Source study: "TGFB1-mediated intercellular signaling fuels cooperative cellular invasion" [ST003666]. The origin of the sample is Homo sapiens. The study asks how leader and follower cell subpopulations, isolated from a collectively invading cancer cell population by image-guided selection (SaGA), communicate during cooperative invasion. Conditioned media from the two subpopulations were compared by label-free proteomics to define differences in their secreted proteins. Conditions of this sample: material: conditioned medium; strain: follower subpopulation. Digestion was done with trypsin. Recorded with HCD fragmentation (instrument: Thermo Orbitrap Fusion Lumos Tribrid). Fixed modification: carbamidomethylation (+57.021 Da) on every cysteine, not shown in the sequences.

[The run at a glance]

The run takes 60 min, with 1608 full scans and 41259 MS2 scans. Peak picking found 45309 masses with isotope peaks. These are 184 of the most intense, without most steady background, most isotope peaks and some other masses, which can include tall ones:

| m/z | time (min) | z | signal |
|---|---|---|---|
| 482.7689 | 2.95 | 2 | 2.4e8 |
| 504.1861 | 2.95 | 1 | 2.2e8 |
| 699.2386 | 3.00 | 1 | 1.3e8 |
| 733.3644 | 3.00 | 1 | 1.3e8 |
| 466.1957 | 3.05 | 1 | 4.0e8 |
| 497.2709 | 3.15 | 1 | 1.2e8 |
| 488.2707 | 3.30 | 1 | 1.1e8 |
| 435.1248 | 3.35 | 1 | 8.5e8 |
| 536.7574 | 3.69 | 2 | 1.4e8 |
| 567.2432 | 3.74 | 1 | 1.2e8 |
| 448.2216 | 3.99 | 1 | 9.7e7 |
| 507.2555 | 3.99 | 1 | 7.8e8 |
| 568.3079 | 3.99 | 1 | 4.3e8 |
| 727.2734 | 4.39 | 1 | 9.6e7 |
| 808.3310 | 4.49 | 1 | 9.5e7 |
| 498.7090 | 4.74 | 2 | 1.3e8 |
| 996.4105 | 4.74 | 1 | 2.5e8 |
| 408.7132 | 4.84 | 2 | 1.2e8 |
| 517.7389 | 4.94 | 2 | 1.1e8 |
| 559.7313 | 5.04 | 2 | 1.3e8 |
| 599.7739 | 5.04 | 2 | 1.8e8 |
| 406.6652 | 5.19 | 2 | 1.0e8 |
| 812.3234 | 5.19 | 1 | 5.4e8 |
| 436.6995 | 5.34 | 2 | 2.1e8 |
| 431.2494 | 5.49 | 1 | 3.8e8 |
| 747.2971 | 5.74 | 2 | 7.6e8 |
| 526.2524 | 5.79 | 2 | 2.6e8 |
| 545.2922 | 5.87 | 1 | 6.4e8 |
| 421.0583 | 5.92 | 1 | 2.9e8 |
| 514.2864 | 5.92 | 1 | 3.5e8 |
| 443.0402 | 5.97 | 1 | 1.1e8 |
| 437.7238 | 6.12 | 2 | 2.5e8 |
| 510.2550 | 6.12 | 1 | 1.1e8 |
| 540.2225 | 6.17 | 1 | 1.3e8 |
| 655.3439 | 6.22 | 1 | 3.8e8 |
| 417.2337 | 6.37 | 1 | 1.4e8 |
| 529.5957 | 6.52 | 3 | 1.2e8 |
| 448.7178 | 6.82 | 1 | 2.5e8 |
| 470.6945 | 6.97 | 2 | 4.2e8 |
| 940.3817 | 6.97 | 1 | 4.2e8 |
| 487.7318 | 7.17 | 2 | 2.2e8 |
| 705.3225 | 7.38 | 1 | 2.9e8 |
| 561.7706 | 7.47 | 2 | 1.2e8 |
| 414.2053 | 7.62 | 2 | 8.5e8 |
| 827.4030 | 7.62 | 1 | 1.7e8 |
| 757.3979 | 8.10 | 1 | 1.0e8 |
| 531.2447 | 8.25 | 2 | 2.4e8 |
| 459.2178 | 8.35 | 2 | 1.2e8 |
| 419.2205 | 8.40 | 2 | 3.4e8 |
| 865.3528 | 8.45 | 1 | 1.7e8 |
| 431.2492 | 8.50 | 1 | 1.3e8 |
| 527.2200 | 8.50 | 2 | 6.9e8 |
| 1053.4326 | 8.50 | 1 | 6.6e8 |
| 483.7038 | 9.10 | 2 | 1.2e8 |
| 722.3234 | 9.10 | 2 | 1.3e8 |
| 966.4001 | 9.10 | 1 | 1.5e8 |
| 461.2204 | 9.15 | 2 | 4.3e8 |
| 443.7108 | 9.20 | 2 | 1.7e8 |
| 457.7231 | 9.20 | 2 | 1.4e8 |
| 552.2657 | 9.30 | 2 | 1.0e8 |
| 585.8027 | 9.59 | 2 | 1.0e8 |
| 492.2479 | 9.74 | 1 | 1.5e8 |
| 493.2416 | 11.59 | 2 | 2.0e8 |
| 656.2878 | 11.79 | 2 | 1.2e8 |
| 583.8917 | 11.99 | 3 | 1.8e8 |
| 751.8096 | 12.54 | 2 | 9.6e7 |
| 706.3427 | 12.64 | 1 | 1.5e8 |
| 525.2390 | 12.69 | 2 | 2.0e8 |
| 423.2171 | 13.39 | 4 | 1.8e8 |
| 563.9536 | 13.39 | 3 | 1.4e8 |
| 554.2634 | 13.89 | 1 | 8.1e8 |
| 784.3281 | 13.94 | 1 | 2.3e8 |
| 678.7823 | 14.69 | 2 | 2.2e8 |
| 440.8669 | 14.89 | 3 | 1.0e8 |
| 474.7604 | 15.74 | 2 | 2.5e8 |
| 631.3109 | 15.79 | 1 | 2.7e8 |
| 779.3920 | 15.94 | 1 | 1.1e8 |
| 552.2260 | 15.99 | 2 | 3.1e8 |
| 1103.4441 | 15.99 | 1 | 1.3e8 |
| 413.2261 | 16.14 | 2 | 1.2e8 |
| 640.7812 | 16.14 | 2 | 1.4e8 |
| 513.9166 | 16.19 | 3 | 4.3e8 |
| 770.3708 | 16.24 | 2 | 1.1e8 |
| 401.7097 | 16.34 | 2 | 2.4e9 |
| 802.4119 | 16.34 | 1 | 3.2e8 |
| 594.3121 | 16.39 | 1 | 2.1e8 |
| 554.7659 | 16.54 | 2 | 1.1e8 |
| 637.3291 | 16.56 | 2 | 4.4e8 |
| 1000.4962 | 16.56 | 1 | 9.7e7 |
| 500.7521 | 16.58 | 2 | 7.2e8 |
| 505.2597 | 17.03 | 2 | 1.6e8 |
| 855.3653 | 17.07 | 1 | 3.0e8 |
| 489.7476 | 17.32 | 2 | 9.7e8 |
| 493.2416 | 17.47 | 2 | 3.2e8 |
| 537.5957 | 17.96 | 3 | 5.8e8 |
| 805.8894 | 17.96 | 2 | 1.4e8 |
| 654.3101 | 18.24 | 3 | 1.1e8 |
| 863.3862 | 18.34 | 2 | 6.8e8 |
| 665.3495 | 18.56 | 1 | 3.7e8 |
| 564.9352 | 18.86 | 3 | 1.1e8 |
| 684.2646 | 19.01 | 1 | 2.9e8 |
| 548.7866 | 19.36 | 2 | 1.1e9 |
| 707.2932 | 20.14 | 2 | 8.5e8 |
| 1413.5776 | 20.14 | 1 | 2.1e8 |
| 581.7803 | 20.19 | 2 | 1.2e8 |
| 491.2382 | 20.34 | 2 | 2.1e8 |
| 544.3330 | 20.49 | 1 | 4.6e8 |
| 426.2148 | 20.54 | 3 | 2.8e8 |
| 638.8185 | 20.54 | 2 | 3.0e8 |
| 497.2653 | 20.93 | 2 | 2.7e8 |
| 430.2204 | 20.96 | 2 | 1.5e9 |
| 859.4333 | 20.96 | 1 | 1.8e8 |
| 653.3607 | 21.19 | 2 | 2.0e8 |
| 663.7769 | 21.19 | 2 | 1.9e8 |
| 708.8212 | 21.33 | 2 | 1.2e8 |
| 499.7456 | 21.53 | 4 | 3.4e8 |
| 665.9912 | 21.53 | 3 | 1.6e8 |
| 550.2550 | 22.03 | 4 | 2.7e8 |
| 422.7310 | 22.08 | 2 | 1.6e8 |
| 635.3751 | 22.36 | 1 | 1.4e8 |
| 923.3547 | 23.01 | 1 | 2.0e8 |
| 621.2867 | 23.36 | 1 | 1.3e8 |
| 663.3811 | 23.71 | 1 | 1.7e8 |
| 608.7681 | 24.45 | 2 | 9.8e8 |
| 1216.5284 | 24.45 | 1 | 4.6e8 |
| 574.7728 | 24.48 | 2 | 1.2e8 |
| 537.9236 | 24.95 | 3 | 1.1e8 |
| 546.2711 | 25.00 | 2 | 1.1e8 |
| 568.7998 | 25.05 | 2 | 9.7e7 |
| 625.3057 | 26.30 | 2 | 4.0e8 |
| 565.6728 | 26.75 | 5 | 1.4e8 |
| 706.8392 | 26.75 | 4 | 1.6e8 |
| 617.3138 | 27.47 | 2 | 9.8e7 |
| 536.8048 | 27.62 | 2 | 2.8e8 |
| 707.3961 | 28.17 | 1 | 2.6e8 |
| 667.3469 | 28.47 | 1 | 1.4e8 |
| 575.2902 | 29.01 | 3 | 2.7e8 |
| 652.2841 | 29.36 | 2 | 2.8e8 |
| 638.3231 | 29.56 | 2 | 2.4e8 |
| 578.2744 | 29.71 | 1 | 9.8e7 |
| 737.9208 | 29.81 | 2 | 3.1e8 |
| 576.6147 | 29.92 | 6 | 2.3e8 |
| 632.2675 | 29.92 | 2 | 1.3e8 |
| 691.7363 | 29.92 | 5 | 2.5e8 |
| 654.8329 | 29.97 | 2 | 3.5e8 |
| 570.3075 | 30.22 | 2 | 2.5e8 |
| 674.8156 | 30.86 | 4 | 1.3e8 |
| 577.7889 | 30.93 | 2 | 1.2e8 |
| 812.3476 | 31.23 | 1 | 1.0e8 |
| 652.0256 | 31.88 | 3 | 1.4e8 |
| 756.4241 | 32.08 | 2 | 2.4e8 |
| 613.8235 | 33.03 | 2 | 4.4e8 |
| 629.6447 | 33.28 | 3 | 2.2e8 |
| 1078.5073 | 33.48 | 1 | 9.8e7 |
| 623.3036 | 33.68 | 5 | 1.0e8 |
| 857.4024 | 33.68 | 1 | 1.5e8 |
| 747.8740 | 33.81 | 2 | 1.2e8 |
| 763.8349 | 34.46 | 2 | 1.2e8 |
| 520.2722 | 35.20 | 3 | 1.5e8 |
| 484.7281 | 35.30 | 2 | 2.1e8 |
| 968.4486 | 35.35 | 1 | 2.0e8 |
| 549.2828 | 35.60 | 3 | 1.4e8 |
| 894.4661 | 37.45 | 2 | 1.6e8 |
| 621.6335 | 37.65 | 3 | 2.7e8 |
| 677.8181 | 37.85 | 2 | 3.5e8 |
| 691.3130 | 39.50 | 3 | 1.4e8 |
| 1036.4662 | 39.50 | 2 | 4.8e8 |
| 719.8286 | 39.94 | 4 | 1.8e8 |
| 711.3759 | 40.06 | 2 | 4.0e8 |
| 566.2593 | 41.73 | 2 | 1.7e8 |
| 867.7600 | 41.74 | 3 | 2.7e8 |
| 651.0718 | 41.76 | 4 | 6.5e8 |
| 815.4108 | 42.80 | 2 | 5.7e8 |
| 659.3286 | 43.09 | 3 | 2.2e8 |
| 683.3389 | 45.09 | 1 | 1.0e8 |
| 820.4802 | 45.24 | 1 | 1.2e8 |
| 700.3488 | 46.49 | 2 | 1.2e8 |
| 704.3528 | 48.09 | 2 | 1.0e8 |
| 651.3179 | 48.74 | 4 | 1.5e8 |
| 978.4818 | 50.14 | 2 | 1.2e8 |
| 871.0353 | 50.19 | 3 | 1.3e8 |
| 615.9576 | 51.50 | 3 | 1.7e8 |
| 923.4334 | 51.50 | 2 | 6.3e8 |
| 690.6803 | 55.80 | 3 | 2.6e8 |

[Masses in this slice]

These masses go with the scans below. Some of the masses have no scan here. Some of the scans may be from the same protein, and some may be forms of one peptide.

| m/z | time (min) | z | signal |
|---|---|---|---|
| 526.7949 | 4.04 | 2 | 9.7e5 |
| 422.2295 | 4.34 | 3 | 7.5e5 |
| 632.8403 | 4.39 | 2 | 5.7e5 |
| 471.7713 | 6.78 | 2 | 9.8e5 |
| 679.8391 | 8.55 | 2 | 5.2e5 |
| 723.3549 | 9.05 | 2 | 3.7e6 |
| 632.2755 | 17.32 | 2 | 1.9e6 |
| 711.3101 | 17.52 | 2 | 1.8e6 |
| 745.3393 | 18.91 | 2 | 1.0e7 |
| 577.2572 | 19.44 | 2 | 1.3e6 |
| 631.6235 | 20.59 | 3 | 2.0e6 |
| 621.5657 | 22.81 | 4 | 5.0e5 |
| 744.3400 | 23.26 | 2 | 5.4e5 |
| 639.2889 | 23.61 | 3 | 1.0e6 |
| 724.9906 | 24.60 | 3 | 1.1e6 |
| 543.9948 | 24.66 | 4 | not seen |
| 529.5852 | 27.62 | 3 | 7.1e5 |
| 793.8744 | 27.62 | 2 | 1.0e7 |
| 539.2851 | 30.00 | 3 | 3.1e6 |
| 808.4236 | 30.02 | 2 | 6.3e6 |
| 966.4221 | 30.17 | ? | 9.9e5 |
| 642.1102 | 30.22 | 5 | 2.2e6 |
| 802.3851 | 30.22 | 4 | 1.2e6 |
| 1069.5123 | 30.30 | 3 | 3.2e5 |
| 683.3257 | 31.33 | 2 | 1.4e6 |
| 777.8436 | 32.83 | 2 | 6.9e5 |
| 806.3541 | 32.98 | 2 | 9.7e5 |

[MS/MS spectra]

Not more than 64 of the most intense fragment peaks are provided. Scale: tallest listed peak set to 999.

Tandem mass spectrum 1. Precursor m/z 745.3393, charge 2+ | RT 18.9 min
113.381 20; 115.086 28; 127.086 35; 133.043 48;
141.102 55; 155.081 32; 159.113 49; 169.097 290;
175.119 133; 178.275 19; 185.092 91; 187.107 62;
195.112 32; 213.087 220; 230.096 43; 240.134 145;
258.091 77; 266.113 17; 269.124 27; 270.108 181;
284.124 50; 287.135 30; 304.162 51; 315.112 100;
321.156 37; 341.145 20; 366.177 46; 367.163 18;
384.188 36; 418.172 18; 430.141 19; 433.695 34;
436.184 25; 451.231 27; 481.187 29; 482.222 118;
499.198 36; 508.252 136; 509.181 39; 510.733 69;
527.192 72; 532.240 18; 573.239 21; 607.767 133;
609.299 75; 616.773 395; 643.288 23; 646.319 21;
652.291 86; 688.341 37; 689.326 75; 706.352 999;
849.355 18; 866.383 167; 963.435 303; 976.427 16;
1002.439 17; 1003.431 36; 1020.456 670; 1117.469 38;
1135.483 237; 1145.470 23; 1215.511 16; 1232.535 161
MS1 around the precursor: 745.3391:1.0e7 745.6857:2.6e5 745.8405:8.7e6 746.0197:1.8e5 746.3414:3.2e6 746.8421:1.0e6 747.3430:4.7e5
Possible identities:
1. VSAPDGPCPTGFER | 0.99
Interpreted peaks: {"y(6)": 706.352, "y(9)": 1020.456, "y(11)++": 616.773, "y(8)": 963.435, "b(2)-H2O": 169.097, "y(10)": 1135.483, "int. PD": 213.087, "int. PDG": 270.108, "y(7)": 866.383, "y(11)": 1232.535, "b(3)-H2O": 240.134, "y(4)": 508.252, "y(1)": 175.119, "y(11)-H2O++": 607.767, "y(8)++": 482.222, "int. GPC": 315.112, "int. PD-CO": 185.092, "y(12)++": 652.291, "int. PC": 258.091, "y(5)": 609.299, "y(6)-NH3": 689.326, "int. PDGPC": 527.192, "y(9)++": 510.733, "b(2)": 187.107, "y(2)": 304.162, "int. APD": 284.124, "a(2)": 159.113, "Imm-C(cam)": 133.043, "int. PC-CO": 230.096, "y(10)-H2O": 1117.469, "y(6)-H2O": 688.341, "y(9)-NH3": 1003.431, "int. GP-CO": 127.086, "y(7)++": 433.695, "int. GP": 155.081, "y(2)-NH3": 287.135, "y(3)": 451.231, "y(12)-H2O++": 643.288, "int. APDG": 341.145, "int. DGPC": 430.141, "y(7)-NH3": 849.355, "int. PTGFE": 532.240, "int. PDGP": 367.163, "y(9)-H2O": 1002.439, "y(11)-NH3": 1215.511}

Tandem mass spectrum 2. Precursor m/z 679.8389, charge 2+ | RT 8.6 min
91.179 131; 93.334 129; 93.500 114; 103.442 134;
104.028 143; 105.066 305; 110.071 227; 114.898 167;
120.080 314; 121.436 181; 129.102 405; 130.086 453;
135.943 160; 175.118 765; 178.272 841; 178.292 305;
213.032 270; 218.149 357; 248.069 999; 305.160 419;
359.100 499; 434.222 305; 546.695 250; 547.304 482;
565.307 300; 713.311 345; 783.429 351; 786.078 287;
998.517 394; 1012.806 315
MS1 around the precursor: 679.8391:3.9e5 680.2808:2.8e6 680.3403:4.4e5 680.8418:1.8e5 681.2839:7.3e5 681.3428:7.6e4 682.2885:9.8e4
Possible identities:
1. SCISQHVISEAK | 0.99
Interpreted peaks: {"b(2)": 248.069, "y(5)": 547.304, "y(1)-NH3": 130.086, "y(1)-H2O": 129.102, "y(9)": 998.517, "y(2)": 218.149, "y(7)": 783.429, "b(6)": 713.311, "y(4)": 434.222, "Imm-H": 110.071}

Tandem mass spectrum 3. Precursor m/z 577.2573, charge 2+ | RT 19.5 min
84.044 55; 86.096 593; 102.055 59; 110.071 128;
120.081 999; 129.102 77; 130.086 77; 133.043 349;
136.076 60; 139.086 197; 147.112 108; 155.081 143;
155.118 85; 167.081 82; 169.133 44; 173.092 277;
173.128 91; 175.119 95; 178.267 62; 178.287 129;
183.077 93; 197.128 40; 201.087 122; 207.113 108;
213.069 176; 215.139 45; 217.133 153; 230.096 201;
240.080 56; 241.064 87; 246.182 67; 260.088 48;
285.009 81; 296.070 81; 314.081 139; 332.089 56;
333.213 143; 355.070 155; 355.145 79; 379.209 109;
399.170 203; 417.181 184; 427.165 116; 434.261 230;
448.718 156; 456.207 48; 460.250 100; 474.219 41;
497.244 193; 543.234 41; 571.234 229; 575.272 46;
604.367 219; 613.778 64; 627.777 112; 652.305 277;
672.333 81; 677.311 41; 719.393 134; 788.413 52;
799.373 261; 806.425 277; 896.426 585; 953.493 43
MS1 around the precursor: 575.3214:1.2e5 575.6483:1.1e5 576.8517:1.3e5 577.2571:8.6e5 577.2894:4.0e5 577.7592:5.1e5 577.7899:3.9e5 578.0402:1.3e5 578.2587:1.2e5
Possible identities:
1. CPPFGSEGFR | 0.99
Interpreted peaks: {"Imm-F": 120.081, "y(8)": 896.426, "a(1)": 133.043, "y(6)": 652.305, "y(7)": 799.373, "a(2)": 230.096, "y(9)++": 497.244, "y(8)++": 448.718, "y(3)": 379.209, "y(1)": 175.119, "b(3)": 355.145, "Imm-E": 102.055, "b(2)-H2O": 240.080, "Imm-E-H2O": 84.044}

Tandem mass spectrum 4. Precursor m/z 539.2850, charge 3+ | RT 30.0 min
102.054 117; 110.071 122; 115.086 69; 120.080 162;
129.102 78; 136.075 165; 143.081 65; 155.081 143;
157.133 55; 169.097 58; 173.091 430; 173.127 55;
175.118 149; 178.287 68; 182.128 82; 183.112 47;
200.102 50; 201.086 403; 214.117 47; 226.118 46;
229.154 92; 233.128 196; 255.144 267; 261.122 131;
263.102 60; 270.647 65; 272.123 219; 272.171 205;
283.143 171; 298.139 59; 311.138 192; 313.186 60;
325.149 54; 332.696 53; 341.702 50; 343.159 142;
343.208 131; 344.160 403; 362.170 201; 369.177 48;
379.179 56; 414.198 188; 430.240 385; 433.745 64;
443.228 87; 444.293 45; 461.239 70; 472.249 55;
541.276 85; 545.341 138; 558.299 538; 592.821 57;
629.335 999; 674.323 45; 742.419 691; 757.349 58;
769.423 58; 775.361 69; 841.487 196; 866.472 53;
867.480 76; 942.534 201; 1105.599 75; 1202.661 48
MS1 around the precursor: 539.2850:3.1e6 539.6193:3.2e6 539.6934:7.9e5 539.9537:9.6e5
Possible identities:
1. AEAAAPYTVLAQSAPR | 0.99
Interpreted peaks: {"y(6)": 629.335, "y(7)": 742.419, "y(5)": 558.299, "a(2)": 173.091, "int. PYT-H2O": 344.160, "b(2)": 201.086, "y(4)": 430.240, "y(2)-NH3": 255.144, "b(3)": 272.123, "y(2)": 272.171, "int. PYT": 362.170, "y(9)": 942.534, "int. PY-CO": 233.128, "y(8)": 841.487, "b(5)": 414.198, "Imm-Y": 136.075, "y(1)": 175.118, "b(4)": 343.159, "y(3)": 343.208, "int. PY": 261.122, "Imm-E": 102.054, "y(5)-NH3": 541.276, "y(10)": 1105.599, "int. PYTV": 461.239, "int. AA-CO": 115.086, "b(8)": 775.361, "int. AA": 143.081, "y(5)-H2O++": 270.647, "int. LAQ": 313.186, "b(8)-H2O": 757.349, "int. AP": 169.097, "y(11)-H2O++": 592.821, "b(4)-H2O": 325.149, "int. AQ": 200.102, "y(11)": 1202.661, "int. AAA": 214.117}

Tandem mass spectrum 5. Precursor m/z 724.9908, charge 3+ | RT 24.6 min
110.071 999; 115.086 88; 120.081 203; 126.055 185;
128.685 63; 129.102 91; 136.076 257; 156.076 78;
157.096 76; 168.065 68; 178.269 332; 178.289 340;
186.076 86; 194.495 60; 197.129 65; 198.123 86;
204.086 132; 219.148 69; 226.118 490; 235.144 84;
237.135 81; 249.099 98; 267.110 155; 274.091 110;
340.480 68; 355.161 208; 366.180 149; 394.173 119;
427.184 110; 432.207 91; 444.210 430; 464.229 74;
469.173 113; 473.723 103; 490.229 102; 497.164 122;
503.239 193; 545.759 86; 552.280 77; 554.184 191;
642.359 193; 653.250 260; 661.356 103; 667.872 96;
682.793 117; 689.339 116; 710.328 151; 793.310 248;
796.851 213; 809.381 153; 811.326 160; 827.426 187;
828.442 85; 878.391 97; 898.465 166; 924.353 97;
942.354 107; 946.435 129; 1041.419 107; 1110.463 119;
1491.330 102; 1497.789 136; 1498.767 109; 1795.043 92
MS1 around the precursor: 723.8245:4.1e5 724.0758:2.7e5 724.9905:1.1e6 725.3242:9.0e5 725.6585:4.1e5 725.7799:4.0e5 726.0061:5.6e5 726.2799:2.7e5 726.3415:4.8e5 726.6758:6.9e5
Possible identities:
1. DDEHGVASMVSVHVEHPQEA | 0.99
Interpreted peaks: {"Imm-H": 110.071, "y(4)": 444.210, "b(6)": 653.250, "b(8)-H2O": 793.310, "b(15)++": 796.851, "int. PQE": 355.161, "int. HVEH": 503.239, "b(5)": 554.184, "b(8)": 811.326, "y(7)": 809.381, "int. HVE": 366.180, "y(8)": 946.435, "b(4)": 497.164, "b(11)-H2O": 1110.463, "b(13)++": 682.793, "y(4)-NH3": 427.184, "b(10)": 1041.419, "b(9)": 942.354, "y(8)++": 473.723, "b(9)-H2O": 924.353}

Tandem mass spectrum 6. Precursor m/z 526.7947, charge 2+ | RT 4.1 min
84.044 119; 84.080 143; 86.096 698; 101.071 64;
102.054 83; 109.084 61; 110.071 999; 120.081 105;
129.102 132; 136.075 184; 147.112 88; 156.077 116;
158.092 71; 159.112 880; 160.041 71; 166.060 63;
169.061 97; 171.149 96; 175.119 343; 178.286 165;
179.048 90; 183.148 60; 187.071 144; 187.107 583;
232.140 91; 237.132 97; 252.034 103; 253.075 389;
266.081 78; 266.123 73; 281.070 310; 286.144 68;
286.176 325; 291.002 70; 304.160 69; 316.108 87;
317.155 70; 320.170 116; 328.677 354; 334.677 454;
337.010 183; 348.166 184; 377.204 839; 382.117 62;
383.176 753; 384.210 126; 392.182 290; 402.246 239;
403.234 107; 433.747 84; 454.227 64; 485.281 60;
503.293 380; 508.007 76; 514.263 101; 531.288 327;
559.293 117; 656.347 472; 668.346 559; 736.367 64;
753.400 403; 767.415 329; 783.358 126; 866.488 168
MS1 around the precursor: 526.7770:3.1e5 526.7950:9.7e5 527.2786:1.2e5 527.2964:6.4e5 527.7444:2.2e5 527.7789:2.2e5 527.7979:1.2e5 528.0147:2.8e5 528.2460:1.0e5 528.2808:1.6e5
Possible identities:
1. SVVVHQVER | 0.99
Interpreted peaks: {"Imm-H": 110.071, "a(2)": 159.112, "b(2)": 187.107, "y(5)": 668.346, "y(5)++": 334.677, "y(1)": 175.119, "y(6)": 767.415, "y(4)": 531.288, "b(3)": 286.176, "y(7)": 866.488, "y(6)++": 384.210, "Imm-E-H2O": 84.044, "y(3)": 403.234, "y(4)-NH3": 514.263, "y(7)++": 433.747, "Imm-E": 102.054, "y(1)-NH3": 158.092, "y(2)": 304.160, "Imm-Q": 101.071}

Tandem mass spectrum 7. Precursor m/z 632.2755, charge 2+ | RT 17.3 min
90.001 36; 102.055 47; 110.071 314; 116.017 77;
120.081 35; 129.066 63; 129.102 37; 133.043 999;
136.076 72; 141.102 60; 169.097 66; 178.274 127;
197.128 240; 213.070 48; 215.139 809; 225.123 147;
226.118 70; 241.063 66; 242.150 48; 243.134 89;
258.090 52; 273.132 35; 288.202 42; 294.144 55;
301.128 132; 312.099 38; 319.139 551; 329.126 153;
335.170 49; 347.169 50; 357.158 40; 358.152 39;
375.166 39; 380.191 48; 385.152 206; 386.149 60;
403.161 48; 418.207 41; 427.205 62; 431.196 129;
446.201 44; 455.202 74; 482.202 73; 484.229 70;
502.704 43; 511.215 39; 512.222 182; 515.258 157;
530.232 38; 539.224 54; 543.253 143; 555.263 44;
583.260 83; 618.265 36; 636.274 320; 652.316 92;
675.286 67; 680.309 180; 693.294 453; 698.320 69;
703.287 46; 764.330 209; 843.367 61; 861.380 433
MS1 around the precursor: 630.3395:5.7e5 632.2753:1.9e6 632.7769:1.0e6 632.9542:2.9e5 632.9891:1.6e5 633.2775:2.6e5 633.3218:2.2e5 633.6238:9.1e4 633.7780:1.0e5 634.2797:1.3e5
Possible identities:
1. EICPAGPGYHY | 0.99
Interpreted peaks: {"Imm-C(cam)": 133.043, "a(2)": 215.139, "y(2)": 319.139, "y(6)": 693.294, "y(8)": 861.380, "y(5)": 636.274, "Imm-H": 110.071, "y(7)": 764.330, "b(3)-H2O": 385.152, "int. CPA": 329.126, "b(2)-H2O": 225.123, "int. PAGPGY": 543.253, "y(2)-H2O": 301.128, "y(8)++": 431.196, "b(2)": 243.134, "int. PGYH": 455.202, "y(3)": 482.202, "Imm-Y": 136.076, "int. PAG": 226.118, "int. PA": 169.097, "int. AG": 129.066, "int. PA-CO": 141.102, "int. CPAG": 386.149, "y(4)": 539.224, "int. CP": 258.090, "b(3)": 403.161, "int. PAGPG": 380.191, "a(1)": 102.055, "y(9)++": 511.215, "int. GYH": 358.152, "a(3)": 375.166}

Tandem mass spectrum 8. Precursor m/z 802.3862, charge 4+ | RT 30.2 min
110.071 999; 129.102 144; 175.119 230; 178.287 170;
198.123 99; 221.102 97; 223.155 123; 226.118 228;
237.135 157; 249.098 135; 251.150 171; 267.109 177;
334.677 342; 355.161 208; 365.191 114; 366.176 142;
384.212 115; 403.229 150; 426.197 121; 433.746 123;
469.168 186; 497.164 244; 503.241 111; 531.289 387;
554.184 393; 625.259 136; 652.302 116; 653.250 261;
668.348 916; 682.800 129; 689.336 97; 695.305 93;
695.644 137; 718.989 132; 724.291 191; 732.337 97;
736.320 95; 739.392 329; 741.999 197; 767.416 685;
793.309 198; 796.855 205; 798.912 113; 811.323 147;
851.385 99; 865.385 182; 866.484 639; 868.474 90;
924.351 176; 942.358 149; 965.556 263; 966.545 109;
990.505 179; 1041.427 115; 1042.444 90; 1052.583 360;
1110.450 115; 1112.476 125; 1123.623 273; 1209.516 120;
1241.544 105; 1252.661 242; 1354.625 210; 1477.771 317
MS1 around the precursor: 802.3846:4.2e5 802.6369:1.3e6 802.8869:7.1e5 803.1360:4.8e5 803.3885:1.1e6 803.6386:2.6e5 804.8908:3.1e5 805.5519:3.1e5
Relative to scan 5, the neutral mass is about 1033.57 Da heavier. Shared peaks include scan 5's b(4), b(5), b(6), b(8), b(9), b(10), b(13)++ and b(15)++. Moved by the same mass, divided by the ion's charge: that scan's y(4) to 1477.771 (y(13) here), y(8)++ to 990.505 (y(17)++ here).
Possible identities:
1. DDEHGVASMVSVHVEHPQEASVVVHQVER | 0.99
Interpreted peaks: {"Imm-H": 110.071, "y(5)": 668.348, "y(6)": 767.416, "y(7)": 866.484, "b(5)": 554.184, "y(4)": 531.289, "y(9)": 1052.583, "y(5)++": 334.677, "y(13)++": 739.392, "y(13)": 1477.771, "y(10)": 1123.623, "y(8)": 965.556, "b(6)": 653.250, "b(4)": 497.164, "y(11)": 1252.661, "y(1)": 175.119, "int. PQ": 226.118, "int. PQE": 355.161, "b(15)++": 796.855, "b(8)-H2O": 793.309, "b(7)": 724.291, "a(4)": 469.168, "b(16)++": 865.385, "y(17)++": 990.505, "int. EH": 267.109, "b(9)-H2O": 924.351, "int. VH": 237.135, "y(3)": 403.229, "b(9)": 942.358, "b(8)": 811.323, "int. HVE": 366.176, "b(19)+++ isotope": 695.644, "a(6)": 625.259, "int. EH-H2O": 249.098, "b(20)+++": 718.989, "b(13)++": 682.800, "y(7)++": 433.746, "int. PQEA": 426.197, "b(12)-H2O": 1209.516, "b(18)+++": 652.302, "b(10)": 1041.427, "b(11)-H2O": 1110.450, "y(6)++": 384.212, "int. VHQ": 365.191, "y(14)-H2O++": 798.912, "int. PQ-CO": 198.123, "b(14)++": 732.337, "b(19)+++": 695.305}

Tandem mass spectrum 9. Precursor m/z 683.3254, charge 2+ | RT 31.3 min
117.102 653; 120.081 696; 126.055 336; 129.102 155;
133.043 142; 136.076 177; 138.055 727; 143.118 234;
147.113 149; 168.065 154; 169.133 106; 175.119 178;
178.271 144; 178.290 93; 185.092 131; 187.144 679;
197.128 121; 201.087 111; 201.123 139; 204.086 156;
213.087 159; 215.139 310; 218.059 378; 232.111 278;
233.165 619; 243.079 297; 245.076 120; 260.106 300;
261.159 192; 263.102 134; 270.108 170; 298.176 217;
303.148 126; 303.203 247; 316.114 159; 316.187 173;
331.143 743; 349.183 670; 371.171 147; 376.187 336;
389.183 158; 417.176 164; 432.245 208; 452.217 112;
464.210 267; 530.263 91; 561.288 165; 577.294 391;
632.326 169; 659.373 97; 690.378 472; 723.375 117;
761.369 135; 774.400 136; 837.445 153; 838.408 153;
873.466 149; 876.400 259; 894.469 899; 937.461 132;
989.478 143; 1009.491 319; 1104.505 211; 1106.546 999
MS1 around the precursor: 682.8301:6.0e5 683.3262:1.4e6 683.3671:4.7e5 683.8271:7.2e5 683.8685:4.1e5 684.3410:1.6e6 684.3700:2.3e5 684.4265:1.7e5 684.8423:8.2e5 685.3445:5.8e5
Possible identities:
1. VCPDGFLLDSSR | 0.99
Interpreted peaks: {"y(10)": 1106.546, "y(8)": 894.469, "Imm-F": 120.081, "y(3)": 349.183, "y(6)": 690.378, "y(5)": 577.294, "y(9)": 1009.491, "b(2)": 260.106, "a(2)": 232.111, "y(4)": 464.210, "b(10)": 1104.505, "y(1)": 175.119, "int. PDG": 270.108, "int. PDGF": 417.176, "y(7)": 837.445, "Imm-C(cam)": 133.043, "int. PDGFL": 530.263}

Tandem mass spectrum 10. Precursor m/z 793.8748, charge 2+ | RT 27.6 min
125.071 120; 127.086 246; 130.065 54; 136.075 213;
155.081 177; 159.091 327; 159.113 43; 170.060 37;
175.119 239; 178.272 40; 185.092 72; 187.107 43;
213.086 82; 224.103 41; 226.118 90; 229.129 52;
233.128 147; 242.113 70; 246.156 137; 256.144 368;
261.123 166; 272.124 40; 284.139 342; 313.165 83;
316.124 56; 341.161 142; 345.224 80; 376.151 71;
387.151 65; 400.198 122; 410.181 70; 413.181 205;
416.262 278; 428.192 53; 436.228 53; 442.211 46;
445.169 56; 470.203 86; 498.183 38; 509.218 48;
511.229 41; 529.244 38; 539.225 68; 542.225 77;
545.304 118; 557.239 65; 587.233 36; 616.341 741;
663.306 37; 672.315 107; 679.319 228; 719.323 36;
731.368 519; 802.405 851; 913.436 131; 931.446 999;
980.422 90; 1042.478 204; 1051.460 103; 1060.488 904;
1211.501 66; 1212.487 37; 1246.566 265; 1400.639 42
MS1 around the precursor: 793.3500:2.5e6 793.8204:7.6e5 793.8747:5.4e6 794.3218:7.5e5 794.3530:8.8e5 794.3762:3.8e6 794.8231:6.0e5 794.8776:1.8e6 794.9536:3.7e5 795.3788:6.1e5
Possible identities:
1. VSGPWEEADAEAVAR | 0.99
Interpreted peaks: {"y(9)": 931.446, "y(10)": 1060.488, "y(8)": 802.405, "y(6)": 616.341, "y(7)": 731.368, "int. PW-CO": 256.144, "int. PW": 284.139, "Imm-W": 159.091, "y(4)": 416.262, "y(11)": 1246.566, "int. GP-CO": 127.086, "y(1)": 175.119, "int. PWE": 413.181, "y(10)-H2O": 1042.478, "int. GP": 155.081, "int. GPW": 341.161, "y(2)": 246.156, "y(9)-H2O": 913.436, "y(5)": 545.304, "y(12)++": 672.315, "b(3)-H2O": 226.118, "int. GPWE": 470.203, "y(3)": 345.224, "int. PWEE": 542.225, "int. SGP": 242.113, "int. EADA": 387.151, "int. WEE": 445.169, "int. SGPW": 428.192, "y(2)-NH3": 229.129, "b(2)": 187.107, "a(2)": 159.113, "y(13)": 1400.639, "int. SGP-H2O": 224.103, "int. AEA": 272.124, "y(12)-H2O++": 663.306}

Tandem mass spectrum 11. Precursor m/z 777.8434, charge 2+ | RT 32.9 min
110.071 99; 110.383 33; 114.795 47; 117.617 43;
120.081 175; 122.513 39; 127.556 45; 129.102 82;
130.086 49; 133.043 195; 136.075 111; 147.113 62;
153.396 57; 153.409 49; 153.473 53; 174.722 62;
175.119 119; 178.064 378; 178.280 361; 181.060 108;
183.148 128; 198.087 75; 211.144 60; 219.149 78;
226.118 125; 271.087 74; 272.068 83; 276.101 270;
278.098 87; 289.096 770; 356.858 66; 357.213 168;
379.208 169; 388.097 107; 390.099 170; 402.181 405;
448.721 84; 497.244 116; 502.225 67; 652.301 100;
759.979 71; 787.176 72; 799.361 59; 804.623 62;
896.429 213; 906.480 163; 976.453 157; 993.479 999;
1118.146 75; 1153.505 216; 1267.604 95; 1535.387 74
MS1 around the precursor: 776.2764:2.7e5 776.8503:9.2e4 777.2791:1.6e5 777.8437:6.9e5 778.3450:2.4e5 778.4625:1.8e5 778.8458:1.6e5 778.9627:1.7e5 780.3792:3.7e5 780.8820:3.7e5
Against scan 3, the neutral mass is about 401.17 Da heavier. The peaks in common include that scan's y(1), y(3), y(6), y(8), y(8)++ and y(9)++.
Possible identities:
1. CQLCPPFGSEGFR | 0.99
Interpreted peaks: {"y(9)": 993.479, "b(2)": 289.096, "b(3)": 402.181, "y(10)": 1153.505, "y(8)": 896.429, "a(1)": 133.043, "Imm-F": 120.081, "y(3)": 379.208, "y(9)-NH3": 976.453, "y(1)": 175.119, "y(9)++": 497.244, "y(6)": 652.301, "y(8)++": 448.721, "b(2)-NH3": 272.068, "b(2)-H2O": 271.087}

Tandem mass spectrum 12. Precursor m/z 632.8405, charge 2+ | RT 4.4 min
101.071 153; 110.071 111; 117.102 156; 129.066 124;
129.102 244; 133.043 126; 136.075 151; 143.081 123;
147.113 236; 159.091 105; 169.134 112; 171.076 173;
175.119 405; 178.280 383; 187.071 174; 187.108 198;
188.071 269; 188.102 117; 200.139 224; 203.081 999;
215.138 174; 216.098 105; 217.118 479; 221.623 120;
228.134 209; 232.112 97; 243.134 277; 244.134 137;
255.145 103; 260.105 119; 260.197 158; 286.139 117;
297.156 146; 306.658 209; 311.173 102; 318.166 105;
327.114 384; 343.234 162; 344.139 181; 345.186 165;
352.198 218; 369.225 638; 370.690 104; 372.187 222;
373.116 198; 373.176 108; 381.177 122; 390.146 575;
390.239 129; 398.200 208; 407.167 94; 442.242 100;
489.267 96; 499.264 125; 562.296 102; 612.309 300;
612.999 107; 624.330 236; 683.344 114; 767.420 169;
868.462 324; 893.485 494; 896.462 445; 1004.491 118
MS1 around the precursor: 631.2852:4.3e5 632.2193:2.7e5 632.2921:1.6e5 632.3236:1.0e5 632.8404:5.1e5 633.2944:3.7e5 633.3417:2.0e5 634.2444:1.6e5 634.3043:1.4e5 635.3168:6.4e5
Possible identities:
1. NTRPLGQEPPR | 0.99
Interpreted peaks: {"y(3)": 369.225, "y(8)": 893.485, "b(8)": 896.462, "y(1)": 175.119, "a(8)": 868.462, "precursor-NH3++": 624.330, "y(3)-NH3": 352.198, "b(7)": 767.420, "Imm-Q": 101.071, "a(2)": 188.102, "y(6)": 683.344, "b(2)": 216.098, "y(2)-NH3": 255.145}

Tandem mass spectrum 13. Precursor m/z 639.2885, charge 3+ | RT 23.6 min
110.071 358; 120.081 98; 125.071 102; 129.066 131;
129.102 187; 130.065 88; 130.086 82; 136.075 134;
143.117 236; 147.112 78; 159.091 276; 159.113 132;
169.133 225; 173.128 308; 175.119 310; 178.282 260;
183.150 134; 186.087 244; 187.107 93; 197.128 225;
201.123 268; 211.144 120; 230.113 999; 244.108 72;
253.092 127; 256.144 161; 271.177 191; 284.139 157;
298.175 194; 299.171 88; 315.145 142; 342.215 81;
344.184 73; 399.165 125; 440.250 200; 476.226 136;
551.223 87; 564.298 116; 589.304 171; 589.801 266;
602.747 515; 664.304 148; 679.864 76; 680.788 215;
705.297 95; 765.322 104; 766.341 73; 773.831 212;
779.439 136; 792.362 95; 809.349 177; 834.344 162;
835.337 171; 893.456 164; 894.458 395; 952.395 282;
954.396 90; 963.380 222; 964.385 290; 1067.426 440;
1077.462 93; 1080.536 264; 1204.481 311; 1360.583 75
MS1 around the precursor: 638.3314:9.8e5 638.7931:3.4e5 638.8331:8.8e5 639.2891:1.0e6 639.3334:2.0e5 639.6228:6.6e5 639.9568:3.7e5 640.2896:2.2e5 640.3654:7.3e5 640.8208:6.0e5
Possible identities:
1. GAGLAWGVHDCQLCSER | 0.99
Interpreted peaks: {"y(9)++": 602.747, "y(8)": 1067.426, "Imm-H": 110.071, "y(9)": 1204.481, "y(1)": 175.119, "y(7)": 952.395, "Imm-W": 159.091, "b(3)": 186.087, "y(11)++": 680.788, "y(12)++": 773.831, "a(4)": 271.177, "y(13)++": 809.349, "y(5)": 664.304, "int. AWG": 315.145, "b(2)": 129.066, "y(12)-NH3++": 765.322, "y(6)": 792.362, "b(4)": 299.171, "y(4)": 551.223, "y(11)": 1360.583}

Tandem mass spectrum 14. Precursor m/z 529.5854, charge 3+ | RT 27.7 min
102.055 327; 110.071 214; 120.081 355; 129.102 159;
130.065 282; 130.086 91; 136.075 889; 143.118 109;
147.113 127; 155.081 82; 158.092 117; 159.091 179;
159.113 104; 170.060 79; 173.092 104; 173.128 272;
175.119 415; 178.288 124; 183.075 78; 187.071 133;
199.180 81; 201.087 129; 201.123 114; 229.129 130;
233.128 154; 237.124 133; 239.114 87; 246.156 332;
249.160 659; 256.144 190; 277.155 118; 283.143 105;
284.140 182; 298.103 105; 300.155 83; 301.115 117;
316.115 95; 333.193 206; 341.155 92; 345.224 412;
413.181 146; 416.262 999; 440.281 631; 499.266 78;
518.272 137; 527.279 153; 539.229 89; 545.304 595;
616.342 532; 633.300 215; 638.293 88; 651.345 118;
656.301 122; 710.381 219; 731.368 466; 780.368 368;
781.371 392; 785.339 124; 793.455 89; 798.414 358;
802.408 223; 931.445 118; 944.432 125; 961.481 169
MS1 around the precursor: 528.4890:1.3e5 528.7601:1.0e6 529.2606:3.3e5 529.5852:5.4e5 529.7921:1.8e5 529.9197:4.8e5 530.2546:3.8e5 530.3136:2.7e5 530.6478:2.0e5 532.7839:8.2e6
The same neutral mass as scan 10, in a different charge state and at about the same time. Recurring here: that scan's y(2), y(3), y(4), y(5), y(6), y(7), y(8) and y(9).
Possible identities:
1. VSGPWEEADAEAVAR | 0.99
Interpreted peaks: {"y(4)": 416.262, "y(5)": 545.304, "y(6)": 616.342, "y(7)": 731.368, "y(1)": 175.119, "y(3)": 345.224, "y(2)": 246.156, "Imm-E": 102.055, "y(8)": 802.408, "Imm-W": 159.091, "int. PWE": 413.181, "y(2)-NH3": 229.129, "b(7)": 785.339, "b(6)": 656.301, "y(9)": 931.445, "y(1)-NH3": 158.092, "int. EAD-H2O": 298.103, "a(2)": 159.113, "int. EAD": 316.115, "b(6)-H2O": 638.293, "int. EAV": 300.155}

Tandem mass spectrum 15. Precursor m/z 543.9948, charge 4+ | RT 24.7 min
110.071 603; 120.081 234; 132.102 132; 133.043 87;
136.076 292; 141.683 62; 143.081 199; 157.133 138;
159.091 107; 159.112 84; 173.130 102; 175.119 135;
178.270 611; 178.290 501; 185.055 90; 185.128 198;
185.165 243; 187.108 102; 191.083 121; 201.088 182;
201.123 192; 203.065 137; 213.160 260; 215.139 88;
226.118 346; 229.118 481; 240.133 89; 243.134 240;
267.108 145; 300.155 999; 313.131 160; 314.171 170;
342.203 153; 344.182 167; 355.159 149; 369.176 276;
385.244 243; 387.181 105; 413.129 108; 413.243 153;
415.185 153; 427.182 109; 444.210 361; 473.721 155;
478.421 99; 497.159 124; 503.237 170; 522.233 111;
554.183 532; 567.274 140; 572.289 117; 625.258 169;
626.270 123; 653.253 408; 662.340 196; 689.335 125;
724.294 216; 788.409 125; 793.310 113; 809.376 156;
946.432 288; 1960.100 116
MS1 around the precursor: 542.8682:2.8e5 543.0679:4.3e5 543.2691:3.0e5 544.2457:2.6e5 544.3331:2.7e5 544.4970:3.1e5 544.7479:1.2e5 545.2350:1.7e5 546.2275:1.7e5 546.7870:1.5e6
Same neutral mass as scan 5, in a different charge state and at about the same time. The peaks in common include that scan's b(4), b(5), b(6), y(4), y(7), y(8) and y(8)++.
Possible identities:
1. DDEHGVASMVSVHVEHPQEA | 0.90
Interpreted peaks: {"Imm-H": 110.071, "b(5)": 554.183, "b(6)": 653.253, "y(4)": 444.210, "y(8)": 946.432, "b(7)": 724.294, "y(2)-H2O": 201.088, "int. HVEH": 503.237, "a(6)": 625.258, "y(7)": 809.376, "y(8)++": 473.721, "int. PQE": 355.159, "a(2)": 203.065, "b(4)": 497.159, "b(8)-H2O": 793.310, "y(4)-NH3": 427.182}

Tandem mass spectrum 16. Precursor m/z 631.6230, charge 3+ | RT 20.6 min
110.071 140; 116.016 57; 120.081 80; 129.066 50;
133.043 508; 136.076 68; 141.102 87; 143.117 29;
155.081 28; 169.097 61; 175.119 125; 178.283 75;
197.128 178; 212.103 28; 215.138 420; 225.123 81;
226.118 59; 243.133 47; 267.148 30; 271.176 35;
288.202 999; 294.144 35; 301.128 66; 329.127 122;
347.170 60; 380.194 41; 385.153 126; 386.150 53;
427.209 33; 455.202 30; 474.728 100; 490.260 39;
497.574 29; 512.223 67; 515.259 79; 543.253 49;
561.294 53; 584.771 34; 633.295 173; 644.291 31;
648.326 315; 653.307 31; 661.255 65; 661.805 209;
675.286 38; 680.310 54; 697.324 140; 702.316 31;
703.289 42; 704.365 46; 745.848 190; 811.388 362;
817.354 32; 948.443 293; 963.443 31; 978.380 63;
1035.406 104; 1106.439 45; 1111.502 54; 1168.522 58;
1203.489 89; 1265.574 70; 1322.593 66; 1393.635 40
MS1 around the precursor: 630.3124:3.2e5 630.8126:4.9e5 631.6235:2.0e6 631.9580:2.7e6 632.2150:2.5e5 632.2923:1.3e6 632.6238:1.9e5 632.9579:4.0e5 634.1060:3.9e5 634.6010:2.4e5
Against scan 7, the neutral mass is about 629.31 Da heavier. Shared peaks include scan 7's b(2). Moved by the same mass: scan 7's y(2) to 948.443 (y(8) here), y(3) to 1111.502 (y(9) here), y(4) to 1168.522 (y(10) here), y(5) to 1265.574 (y(11) here), y(6) to 1322.593 (y(12) here).
Possible identities:
1. EICPAGPGYHYSASDLR | 0.99
Interpreted peaks: {"y(2)": 288.202, "Imm-C(cam)": 133.043, "a(2)": 215.138, "y(7)": 811.388, "y(6)": 648.326, "y(8)": 948.443, "y(12)++": 661.805, "y(14)++": 745.848, "y(11)++": 633.295, "y(13)++": 697.324, "Imm-H": 110.071, "b(3)-H2O": 385.153, "y(1)": 175.119, "int. CPA": 329.127, "y(8)++": 474.728, "int. PA-CO": 141.102, "b(2)-H2O": 225.123, "y(11)": 1265.574, "Imm-Y": 136.076, "y(12)": 1322.593, "int. YH": 301.128, "int. PA": 169.097, "int. PAG": 226.118, "y(10)": 1168.522, "y(9)": 1111.502, "y(5)": 561.294, "int. CPAG": 386.150, "int. AG": 129.066, "int. PAGPGY": 543.253, "b(2)": 243.133, "y(13)": 1393.635, "y(4)": 490.260, "y(2)-NH3": 271.176, "y(10)++": 584.771, "y(15)-NH3++": 817.354, "b(13)++": 702.316, "y(12)-NH3++": 653.307, "int. PGYH": 455.202, "int. GPG": 212.103, "int. GP": 155.081}

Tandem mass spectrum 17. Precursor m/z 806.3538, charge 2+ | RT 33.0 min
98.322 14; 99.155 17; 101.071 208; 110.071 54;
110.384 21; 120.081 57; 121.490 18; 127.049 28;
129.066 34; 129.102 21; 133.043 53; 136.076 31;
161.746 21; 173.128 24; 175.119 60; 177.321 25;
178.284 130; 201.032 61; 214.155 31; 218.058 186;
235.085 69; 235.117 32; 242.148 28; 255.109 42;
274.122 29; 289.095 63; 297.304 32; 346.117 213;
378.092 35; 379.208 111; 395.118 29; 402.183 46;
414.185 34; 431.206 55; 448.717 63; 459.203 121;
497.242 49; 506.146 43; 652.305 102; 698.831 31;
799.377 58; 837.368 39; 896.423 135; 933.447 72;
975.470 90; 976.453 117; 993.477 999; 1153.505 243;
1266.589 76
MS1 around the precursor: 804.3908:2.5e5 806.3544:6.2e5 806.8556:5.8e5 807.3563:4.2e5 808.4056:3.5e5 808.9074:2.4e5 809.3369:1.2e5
Relative to scan 11, the neutral mass is about 57.02 Da heavier. Shared peaks include scan 11's y(1), y(3), y(6), y(8), y(8)++, y(9), y(9)++ and y(10). Moved by the same mass: that scan's b(2) to 346.117 (b(3) here), b(3) to 459.203 (b(4) here).
Possible identities:
1. GCQLCPPFGSEGFR | 0.99
Interpreted peaks: {"y(9)": 993.477, "y(10)": 1153.505, "b(3)": 346.117, "Imm-Q": 101.071, "b(2)": 218.058, "y(8)": 896.423, "b(4)": 459.203, "y(9)-NH3": 976.453, "y(3)": 379.208, "y(6)": 652.305, "y(9)-H2O": 975.470, "y(11)": 1266.589, "int. CQ": 289.095, "y(8)++": 448.717, "y(1)": 175.119, "y(7)": 799.377, "Imm-F": 120.081, "a(4)": 431.206, "Imm-C(cam)": 133.043, "y(9)++": 497.242, "int. QL-CO": 214.155, "int. LC": 274.122, "int. QL": 242.148}

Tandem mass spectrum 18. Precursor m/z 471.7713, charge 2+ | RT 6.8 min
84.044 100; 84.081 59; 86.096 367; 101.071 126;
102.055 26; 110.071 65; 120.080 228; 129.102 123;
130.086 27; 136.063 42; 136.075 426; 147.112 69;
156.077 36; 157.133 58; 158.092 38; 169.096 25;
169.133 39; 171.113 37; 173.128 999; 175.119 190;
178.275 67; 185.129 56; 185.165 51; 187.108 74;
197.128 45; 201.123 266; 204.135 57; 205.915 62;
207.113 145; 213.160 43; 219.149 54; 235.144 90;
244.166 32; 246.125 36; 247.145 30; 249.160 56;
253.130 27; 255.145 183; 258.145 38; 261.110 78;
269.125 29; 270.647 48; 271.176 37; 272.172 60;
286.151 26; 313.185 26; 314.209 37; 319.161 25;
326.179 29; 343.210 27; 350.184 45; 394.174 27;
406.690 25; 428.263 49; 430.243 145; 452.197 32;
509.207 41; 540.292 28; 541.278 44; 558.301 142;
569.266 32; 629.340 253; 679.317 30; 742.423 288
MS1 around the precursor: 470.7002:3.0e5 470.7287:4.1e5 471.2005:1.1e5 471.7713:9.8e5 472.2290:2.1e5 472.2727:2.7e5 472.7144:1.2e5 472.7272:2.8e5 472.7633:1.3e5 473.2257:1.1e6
Compared with scan 4, the neutral mass is about 673.31 Da lighter. The peaks in common include scan 4's y(1), y(2), y(3), y(4), y(5), y(6) and y(7).
Possible identities:
1. TVLAQSAPR | 0.99
Interpreted peaks: {"a(2)": 173.128, "Imm-L/I": 86.096, "y(7)": 742.423, "b(2)": 201.123, "y(6)": 629.340, "y(1)": 175.119, "y(2)-NH3": 255.145, "y(4)-NH3++": 207.113, "y(4)": 430.243, "y(5)": 558.301, "Imm-Q": 101.071, "Imm-Q-NH3": 84.044, "y(2)": 272.172, "int. LA-CO": 157.133, "int. LA": 185.129, "int. VL-CO": 185.165, "y(5)-H2O++": 270.647, "y(5)-NH3": 541.278, "int. VL": 213.160, "y(1)-NH3": 158.092, "b(3)": 314.209, "y(3)-NH3": 326.179, "y(5)-H2O": 540.292, "y(3)": 343.210, "int. LAQ": 313.185, "int. AP": 169.096}

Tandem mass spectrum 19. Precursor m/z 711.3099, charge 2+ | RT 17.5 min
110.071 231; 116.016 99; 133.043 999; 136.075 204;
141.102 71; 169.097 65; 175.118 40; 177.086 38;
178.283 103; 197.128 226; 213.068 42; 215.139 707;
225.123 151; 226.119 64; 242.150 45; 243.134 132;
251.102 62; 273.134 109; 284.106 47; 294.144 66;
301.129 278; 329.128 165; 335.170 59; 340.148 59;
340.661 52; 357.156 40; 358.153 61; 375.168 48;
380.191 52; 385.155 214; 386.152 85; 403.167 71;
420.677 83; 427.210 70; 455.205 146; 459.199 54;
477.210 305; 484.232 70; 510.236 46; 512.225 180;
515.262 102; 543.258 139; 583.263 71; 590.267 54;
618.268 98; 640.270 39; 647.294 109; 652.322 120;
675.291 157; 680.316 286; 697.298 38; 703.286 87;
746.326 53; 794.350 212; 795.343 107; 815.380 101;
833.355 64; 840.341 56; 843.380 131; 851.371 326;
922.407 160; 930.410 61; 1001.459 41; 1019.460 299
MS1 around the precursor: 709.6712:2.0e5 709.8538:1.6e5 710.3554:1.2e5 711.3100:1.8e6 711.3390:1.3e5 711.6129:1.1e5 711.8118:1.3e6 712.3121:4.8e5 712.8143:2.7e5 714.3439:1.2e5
Relative to scan 7, this peptide measures about 158.07 Da heavier. Recurring here: scan 7's b(2) and b(3). Shifted by that mass: that scan's y(2) to 477.210 (y(4) here), y(3) to 640.270 (y(5) here), y(4) to 697.298 (y(6) here), y(5) to 794.350 (y(7) here), y(6) to 851.371 (y(8) here).
Possible identities:
1. EICPAGPGYHYSA | 0.99
Interpreted peaks: {"Imm-C(cam)": 133.043, "a(2)": 215.139, "y(8)": 851.371, "y(4)": 477.210, "y(10)": 1019.460, "int. YH": 301.129, "Imm-H": 110.071, "b(3)-H2O": 385.155, "y(7)": 794.350, "Imm-Y": 136.075, "int. CPA": 329.128, "y(9)": 922.407, "b(2)-H2O": 225.123, "int. PGYH": 455.205, "int. PAGPGY": 543.258, "b(2)": 243.134, "int. YH-CO": 273.134, "int. PGYHY": 618.268, "int. CPAG": 386.152, "int. PA-CO": 141.102, "b(3)": 403.167, "int. PA": 169.097, "int. PAG": 226.119, "y(8)-H2O": 833.355, "int. YS": 251.102, "int. GYH": 358.153, "y(3)": 340.148, "y(4)-H2O": 459.199, "int. PAGPG": 380.191, "a(3)": 375.168, "y(10)++": 510.236, "y(10)-H2O": 1001.459, "y(5)": 640.270, "y(2)": 177.086, "y(6)": 697.298}

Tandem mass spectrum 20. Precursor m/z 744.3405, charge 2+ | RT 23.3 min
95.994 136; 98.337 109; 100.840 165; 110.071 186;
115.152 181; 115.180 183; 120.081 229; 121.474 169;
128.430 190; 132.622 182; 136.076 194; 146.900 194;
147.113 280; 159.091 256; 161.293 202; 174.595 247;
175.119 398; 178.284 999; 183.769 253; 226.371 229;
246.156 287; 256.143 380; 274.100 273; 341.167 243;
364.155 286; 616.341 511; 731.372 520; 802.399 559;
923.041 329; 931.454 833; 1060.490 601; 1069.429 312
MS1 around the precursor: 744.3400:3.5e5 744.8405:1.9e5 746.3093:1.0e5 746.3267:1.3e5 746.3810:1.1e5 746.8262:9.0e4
Relative to scan 14, this peptide measures about 99.07 Da lighter. Shared peaks include that scan's y(1), y(2), y(6), y(7), y(8) and y(9).
Possible identities:
1. SGPWEEADAEAVAR | 0.99
Interpreted peaks: {"y(9)": 931.454, "y(10)": 1060.490, "y(8)": 802.399, "y(7)": 731.372, "y(6)": 616.341, "y(1)": 175.119, "y(2)": 246.156, "Imm-W": 159.091}

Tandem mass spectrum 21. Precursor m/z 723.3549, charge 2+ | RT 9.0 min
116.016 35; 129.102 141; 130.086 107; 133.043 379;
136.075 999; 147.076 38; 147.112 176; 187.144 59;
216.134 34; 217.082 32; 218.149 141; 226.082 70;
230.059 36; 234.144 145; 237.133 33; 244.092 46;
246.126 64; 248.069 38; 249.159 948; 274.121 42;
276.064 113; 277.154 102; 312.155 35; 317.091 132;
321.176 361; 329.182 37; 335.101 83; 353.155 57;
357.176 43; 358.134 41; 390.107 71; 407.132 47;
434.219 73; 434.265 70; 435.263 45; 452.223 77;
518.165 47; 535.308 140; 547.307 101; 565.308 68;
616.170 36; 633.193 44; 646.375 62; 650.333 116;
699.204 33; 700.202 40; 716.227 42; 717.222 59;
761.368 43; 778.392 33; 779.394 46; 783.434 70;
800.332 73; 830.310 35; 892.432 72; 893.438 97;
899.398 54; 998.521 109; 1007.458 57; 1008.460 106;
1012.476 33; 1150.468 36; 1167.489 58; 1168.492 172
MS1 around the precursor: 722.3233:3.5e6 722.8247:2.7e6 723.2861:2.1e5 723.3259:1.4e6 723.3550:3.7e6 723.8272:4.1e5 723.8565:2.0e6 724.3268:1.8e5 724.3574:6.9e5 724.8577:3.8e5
Against scan 2, the neutral mass is about 87.03 Da heavier. Recurring here: scan 2's y(2), y(4), y(5), y(7) and y(9). Shifted by that mass: that scan's b(2) to 335.101 (b(3) here), b(6) to 800.332 (b(7) here).
Possible identities:
1. SSCISQHVISEAK | 0.99
Interpreted peaks: {"Imm-C(cam)": 133.043, "y(1)": 147.112, "y(2)": 218.149, "y(1)-H2O": 129.102, "b(3)-H2O": 317.091, "y(9)": 998.521, "y(1)-NH3": 130.086, "y(5)": 547.307, "b(3)": 335.101, "y(4)": 434.219, "b(7)": 800.332, "y(7)": 783.434, "y(6)": 646.375, "b(8)": 899.398, "a(2)": 147.076, "y(3)-H2O": 329.182, "b(9)": 1012.476}

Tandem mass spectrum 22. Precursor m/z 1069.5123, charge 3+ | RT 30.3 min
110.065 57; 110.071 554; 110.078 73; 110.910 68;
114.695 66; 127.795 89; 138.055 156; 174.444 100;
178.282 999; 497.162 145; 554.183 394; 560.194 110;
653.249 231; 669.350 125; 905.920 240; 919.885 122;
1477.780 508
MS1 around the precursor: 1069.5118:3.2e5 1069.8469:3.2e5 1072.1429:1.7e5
The same neutral mass as scan 8, at another charge and at about the same time. Shared peaks include scan 8's b(4), b(5), b(6) and y(13).
Possible identities:
1. DDEHGVASMVSVHVEHPQEASVVVHQVER | 0.60
Interpreted peaks: {"Imm-H": 110.071, "y(13)": 1477.780, "b(5)": 554.183, "b(6)": 653.249, "b(4)": 497.162}

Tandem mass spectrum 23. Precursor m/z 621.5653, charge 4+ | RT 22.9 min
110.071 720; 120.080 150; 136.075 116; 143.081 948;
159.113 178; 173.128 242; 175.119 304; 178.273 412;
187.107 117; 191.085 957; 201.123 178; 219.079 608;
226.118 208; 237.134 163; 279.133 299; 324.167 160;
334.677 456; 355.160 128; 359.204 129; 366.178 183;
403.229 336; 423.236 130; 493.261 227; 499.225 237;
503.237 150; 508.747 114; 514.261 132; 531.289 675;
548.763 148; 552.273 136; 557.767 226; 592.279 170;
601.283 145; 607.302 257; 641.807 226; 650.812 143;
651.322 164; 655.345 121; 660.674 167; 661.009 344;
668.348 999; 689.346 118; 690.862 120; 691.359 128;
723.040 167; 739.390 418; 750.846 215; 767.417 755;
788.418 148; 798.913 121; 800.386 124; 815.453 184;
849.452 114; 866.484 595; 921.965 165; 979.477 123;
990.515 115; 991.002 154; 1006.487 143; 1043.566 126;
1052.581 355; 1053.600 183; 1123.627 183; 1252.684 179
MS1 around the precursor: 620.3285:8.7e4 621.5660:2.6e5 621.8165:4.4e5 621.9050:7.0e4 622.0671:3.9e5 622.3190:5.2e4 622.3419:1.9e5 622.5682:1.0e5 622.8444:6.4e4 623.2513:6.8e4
Compared with scan 8, the neutral mass is about 723.28 Da lighter. Shared peaks include scan 8's y(5)++, y(6), y(7), y(9), y(10), y(11), y(13)++ and y(17)++. Moved by the same mass: that scan's b(9) to 219.079 (b(2) here).
Possible identities:
1. SMVSVHVEHPQEASVVVHQVER | 0.99
Interpreted peaks: {"y(5)": 668.348, "a(2)": 191.085, "y(6)": 767.417, "Imm-H": 110.071, "y(4)": 531.289, "b(2)": 219.079, "y(7)": 866.484, "y(5)++": 334.677, "y(13)++": 739.390, "y(9)": 1052.581, "y(17)+++ isotope": 661.009, "y(3)": 403.229, "y(1)": 175.119, "b(11)-H2O++": 607.302, "y(13)+++": 493.261, "b(14)-H2O++": 750.846, "int. PQ": 226.118, "int. HVE": 366.178, "y(10)": 1123.627, "y(11)": 1252.684, "int. VS-CO": 159.113, "y(17)+++": 660.674, "y(16)++": 921.965, "y(5)-NH3": 651.322, "int. VH": 237.134, "int. SVH": 324.167, "int. HVEH": 503.237, "b(9)": 1006.487, "b(10)++": 552.273, "y(4)-NH3": 514.261, "int. VSVH": 423.236, "int. PQE": 355.160, "y(12)++ isotope": 691.359, "b(15)-H2O++": 800.386, "y(14)-H2O++": 798.913, "y(12)++": 690.862, "int. VS": 187.107, "y(17)++": 990.515, "y(7)-NH3": 849.452}

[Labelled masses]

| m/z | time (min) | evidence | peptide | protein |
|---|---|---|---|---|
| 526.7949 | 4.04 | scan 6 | SVVVHQVER | LTBP4 |
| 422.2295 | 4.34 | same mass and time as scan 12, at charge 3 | NTRPLGQEPPR | LTBP4 |
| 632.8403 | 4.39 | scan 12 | NTRPLGQEPPR | LTBP4 |
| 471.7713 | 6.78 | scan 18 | TVLAQSAPR | LTBP4 |
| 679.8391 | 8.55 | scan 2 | SCISQHVISEAK | LTBP4 |
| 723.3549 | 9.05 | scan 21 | SSCISQHVISEAK | LTBP4 |
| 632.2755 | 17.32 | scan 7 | EICPAGPGYHY | LTBP4 |
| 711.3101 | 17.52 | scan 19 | EICPAGPGYHYSA | LTBP4 |
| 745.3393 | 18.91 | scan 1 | VSAPDGPCPTGFER | LTBP4 |
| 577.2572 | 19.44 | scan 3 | CPPFGSEGFR | LTBP4 |
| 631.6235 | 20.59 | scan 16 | EICPAGPGYHYSASDLR | LTBP4 |
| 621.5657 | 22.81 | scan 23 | SMVSVHVEHPQEASVVVHQVER | LTBP4 |
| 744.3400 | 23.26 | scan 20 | SGPWEEADAEAVAR | LTBP4 |
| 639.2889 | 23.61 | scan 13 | GAGLAWGVHDCQLCSER | LTBP4 |
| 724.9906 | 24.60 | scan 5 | DDEHGVASMVSVHVEHPQEA | LTBP4 |
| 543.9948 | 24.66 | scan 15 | DDEHGVASMVSVHVEHPQEA | LTBP4 |
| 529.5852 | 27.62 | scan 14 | VSGPWEEADAEAVAR | LTBP4 |
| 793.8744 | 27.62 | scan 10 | VSGPWEEADAEAVAR | LTBP4 |
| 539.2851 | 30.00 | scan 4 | AEAAAPYTVLAQSAPR | LTBP4 |
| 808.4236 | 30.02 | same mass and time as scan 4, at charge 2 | AEAAAPYTVLAQSAPR | LTBP4 |
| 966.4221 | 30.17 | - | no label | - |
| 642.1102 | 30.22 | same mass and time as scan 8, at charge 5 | DDEHGVASMVSVHVEHPQEASVVVHQVER | LTBP4 |
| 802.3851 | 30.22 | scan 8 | DDEHGVASMVSVHVEHPQEASVVVHQVER | LTBP4 |
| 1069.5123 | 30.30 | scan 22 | DDEHGVASMVSVHVEHPQEASVVVHQVER (uncertain) | LTBP4, if the peptide is right |
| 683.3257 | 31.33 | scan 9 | VCPDGFLLDSSR | LTBP4 |
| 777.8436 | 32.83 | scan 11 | CQLCPPFGSEGFR | LTBP4 |
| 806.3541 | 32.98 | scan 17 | GCQLCPPFGSEGFR | LTBP4 |

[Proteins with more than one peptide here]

- Scans 1, 2, 3, 4, 5, 6, 7, 8, 9, 10, 11, 12, 13, 14, 15, 16, 17, 18, 19, 20, 21 and 23: 20 peptides of Latent-transforming growth factor beta-binding protein 4 (LTBP4, Q8N2S1). These scans cover residues 211-254, 261-276, 314-330, 337-350, 382-406, 443-473 and 475-485 of its 1624 residues. Scan 22 may belong here too.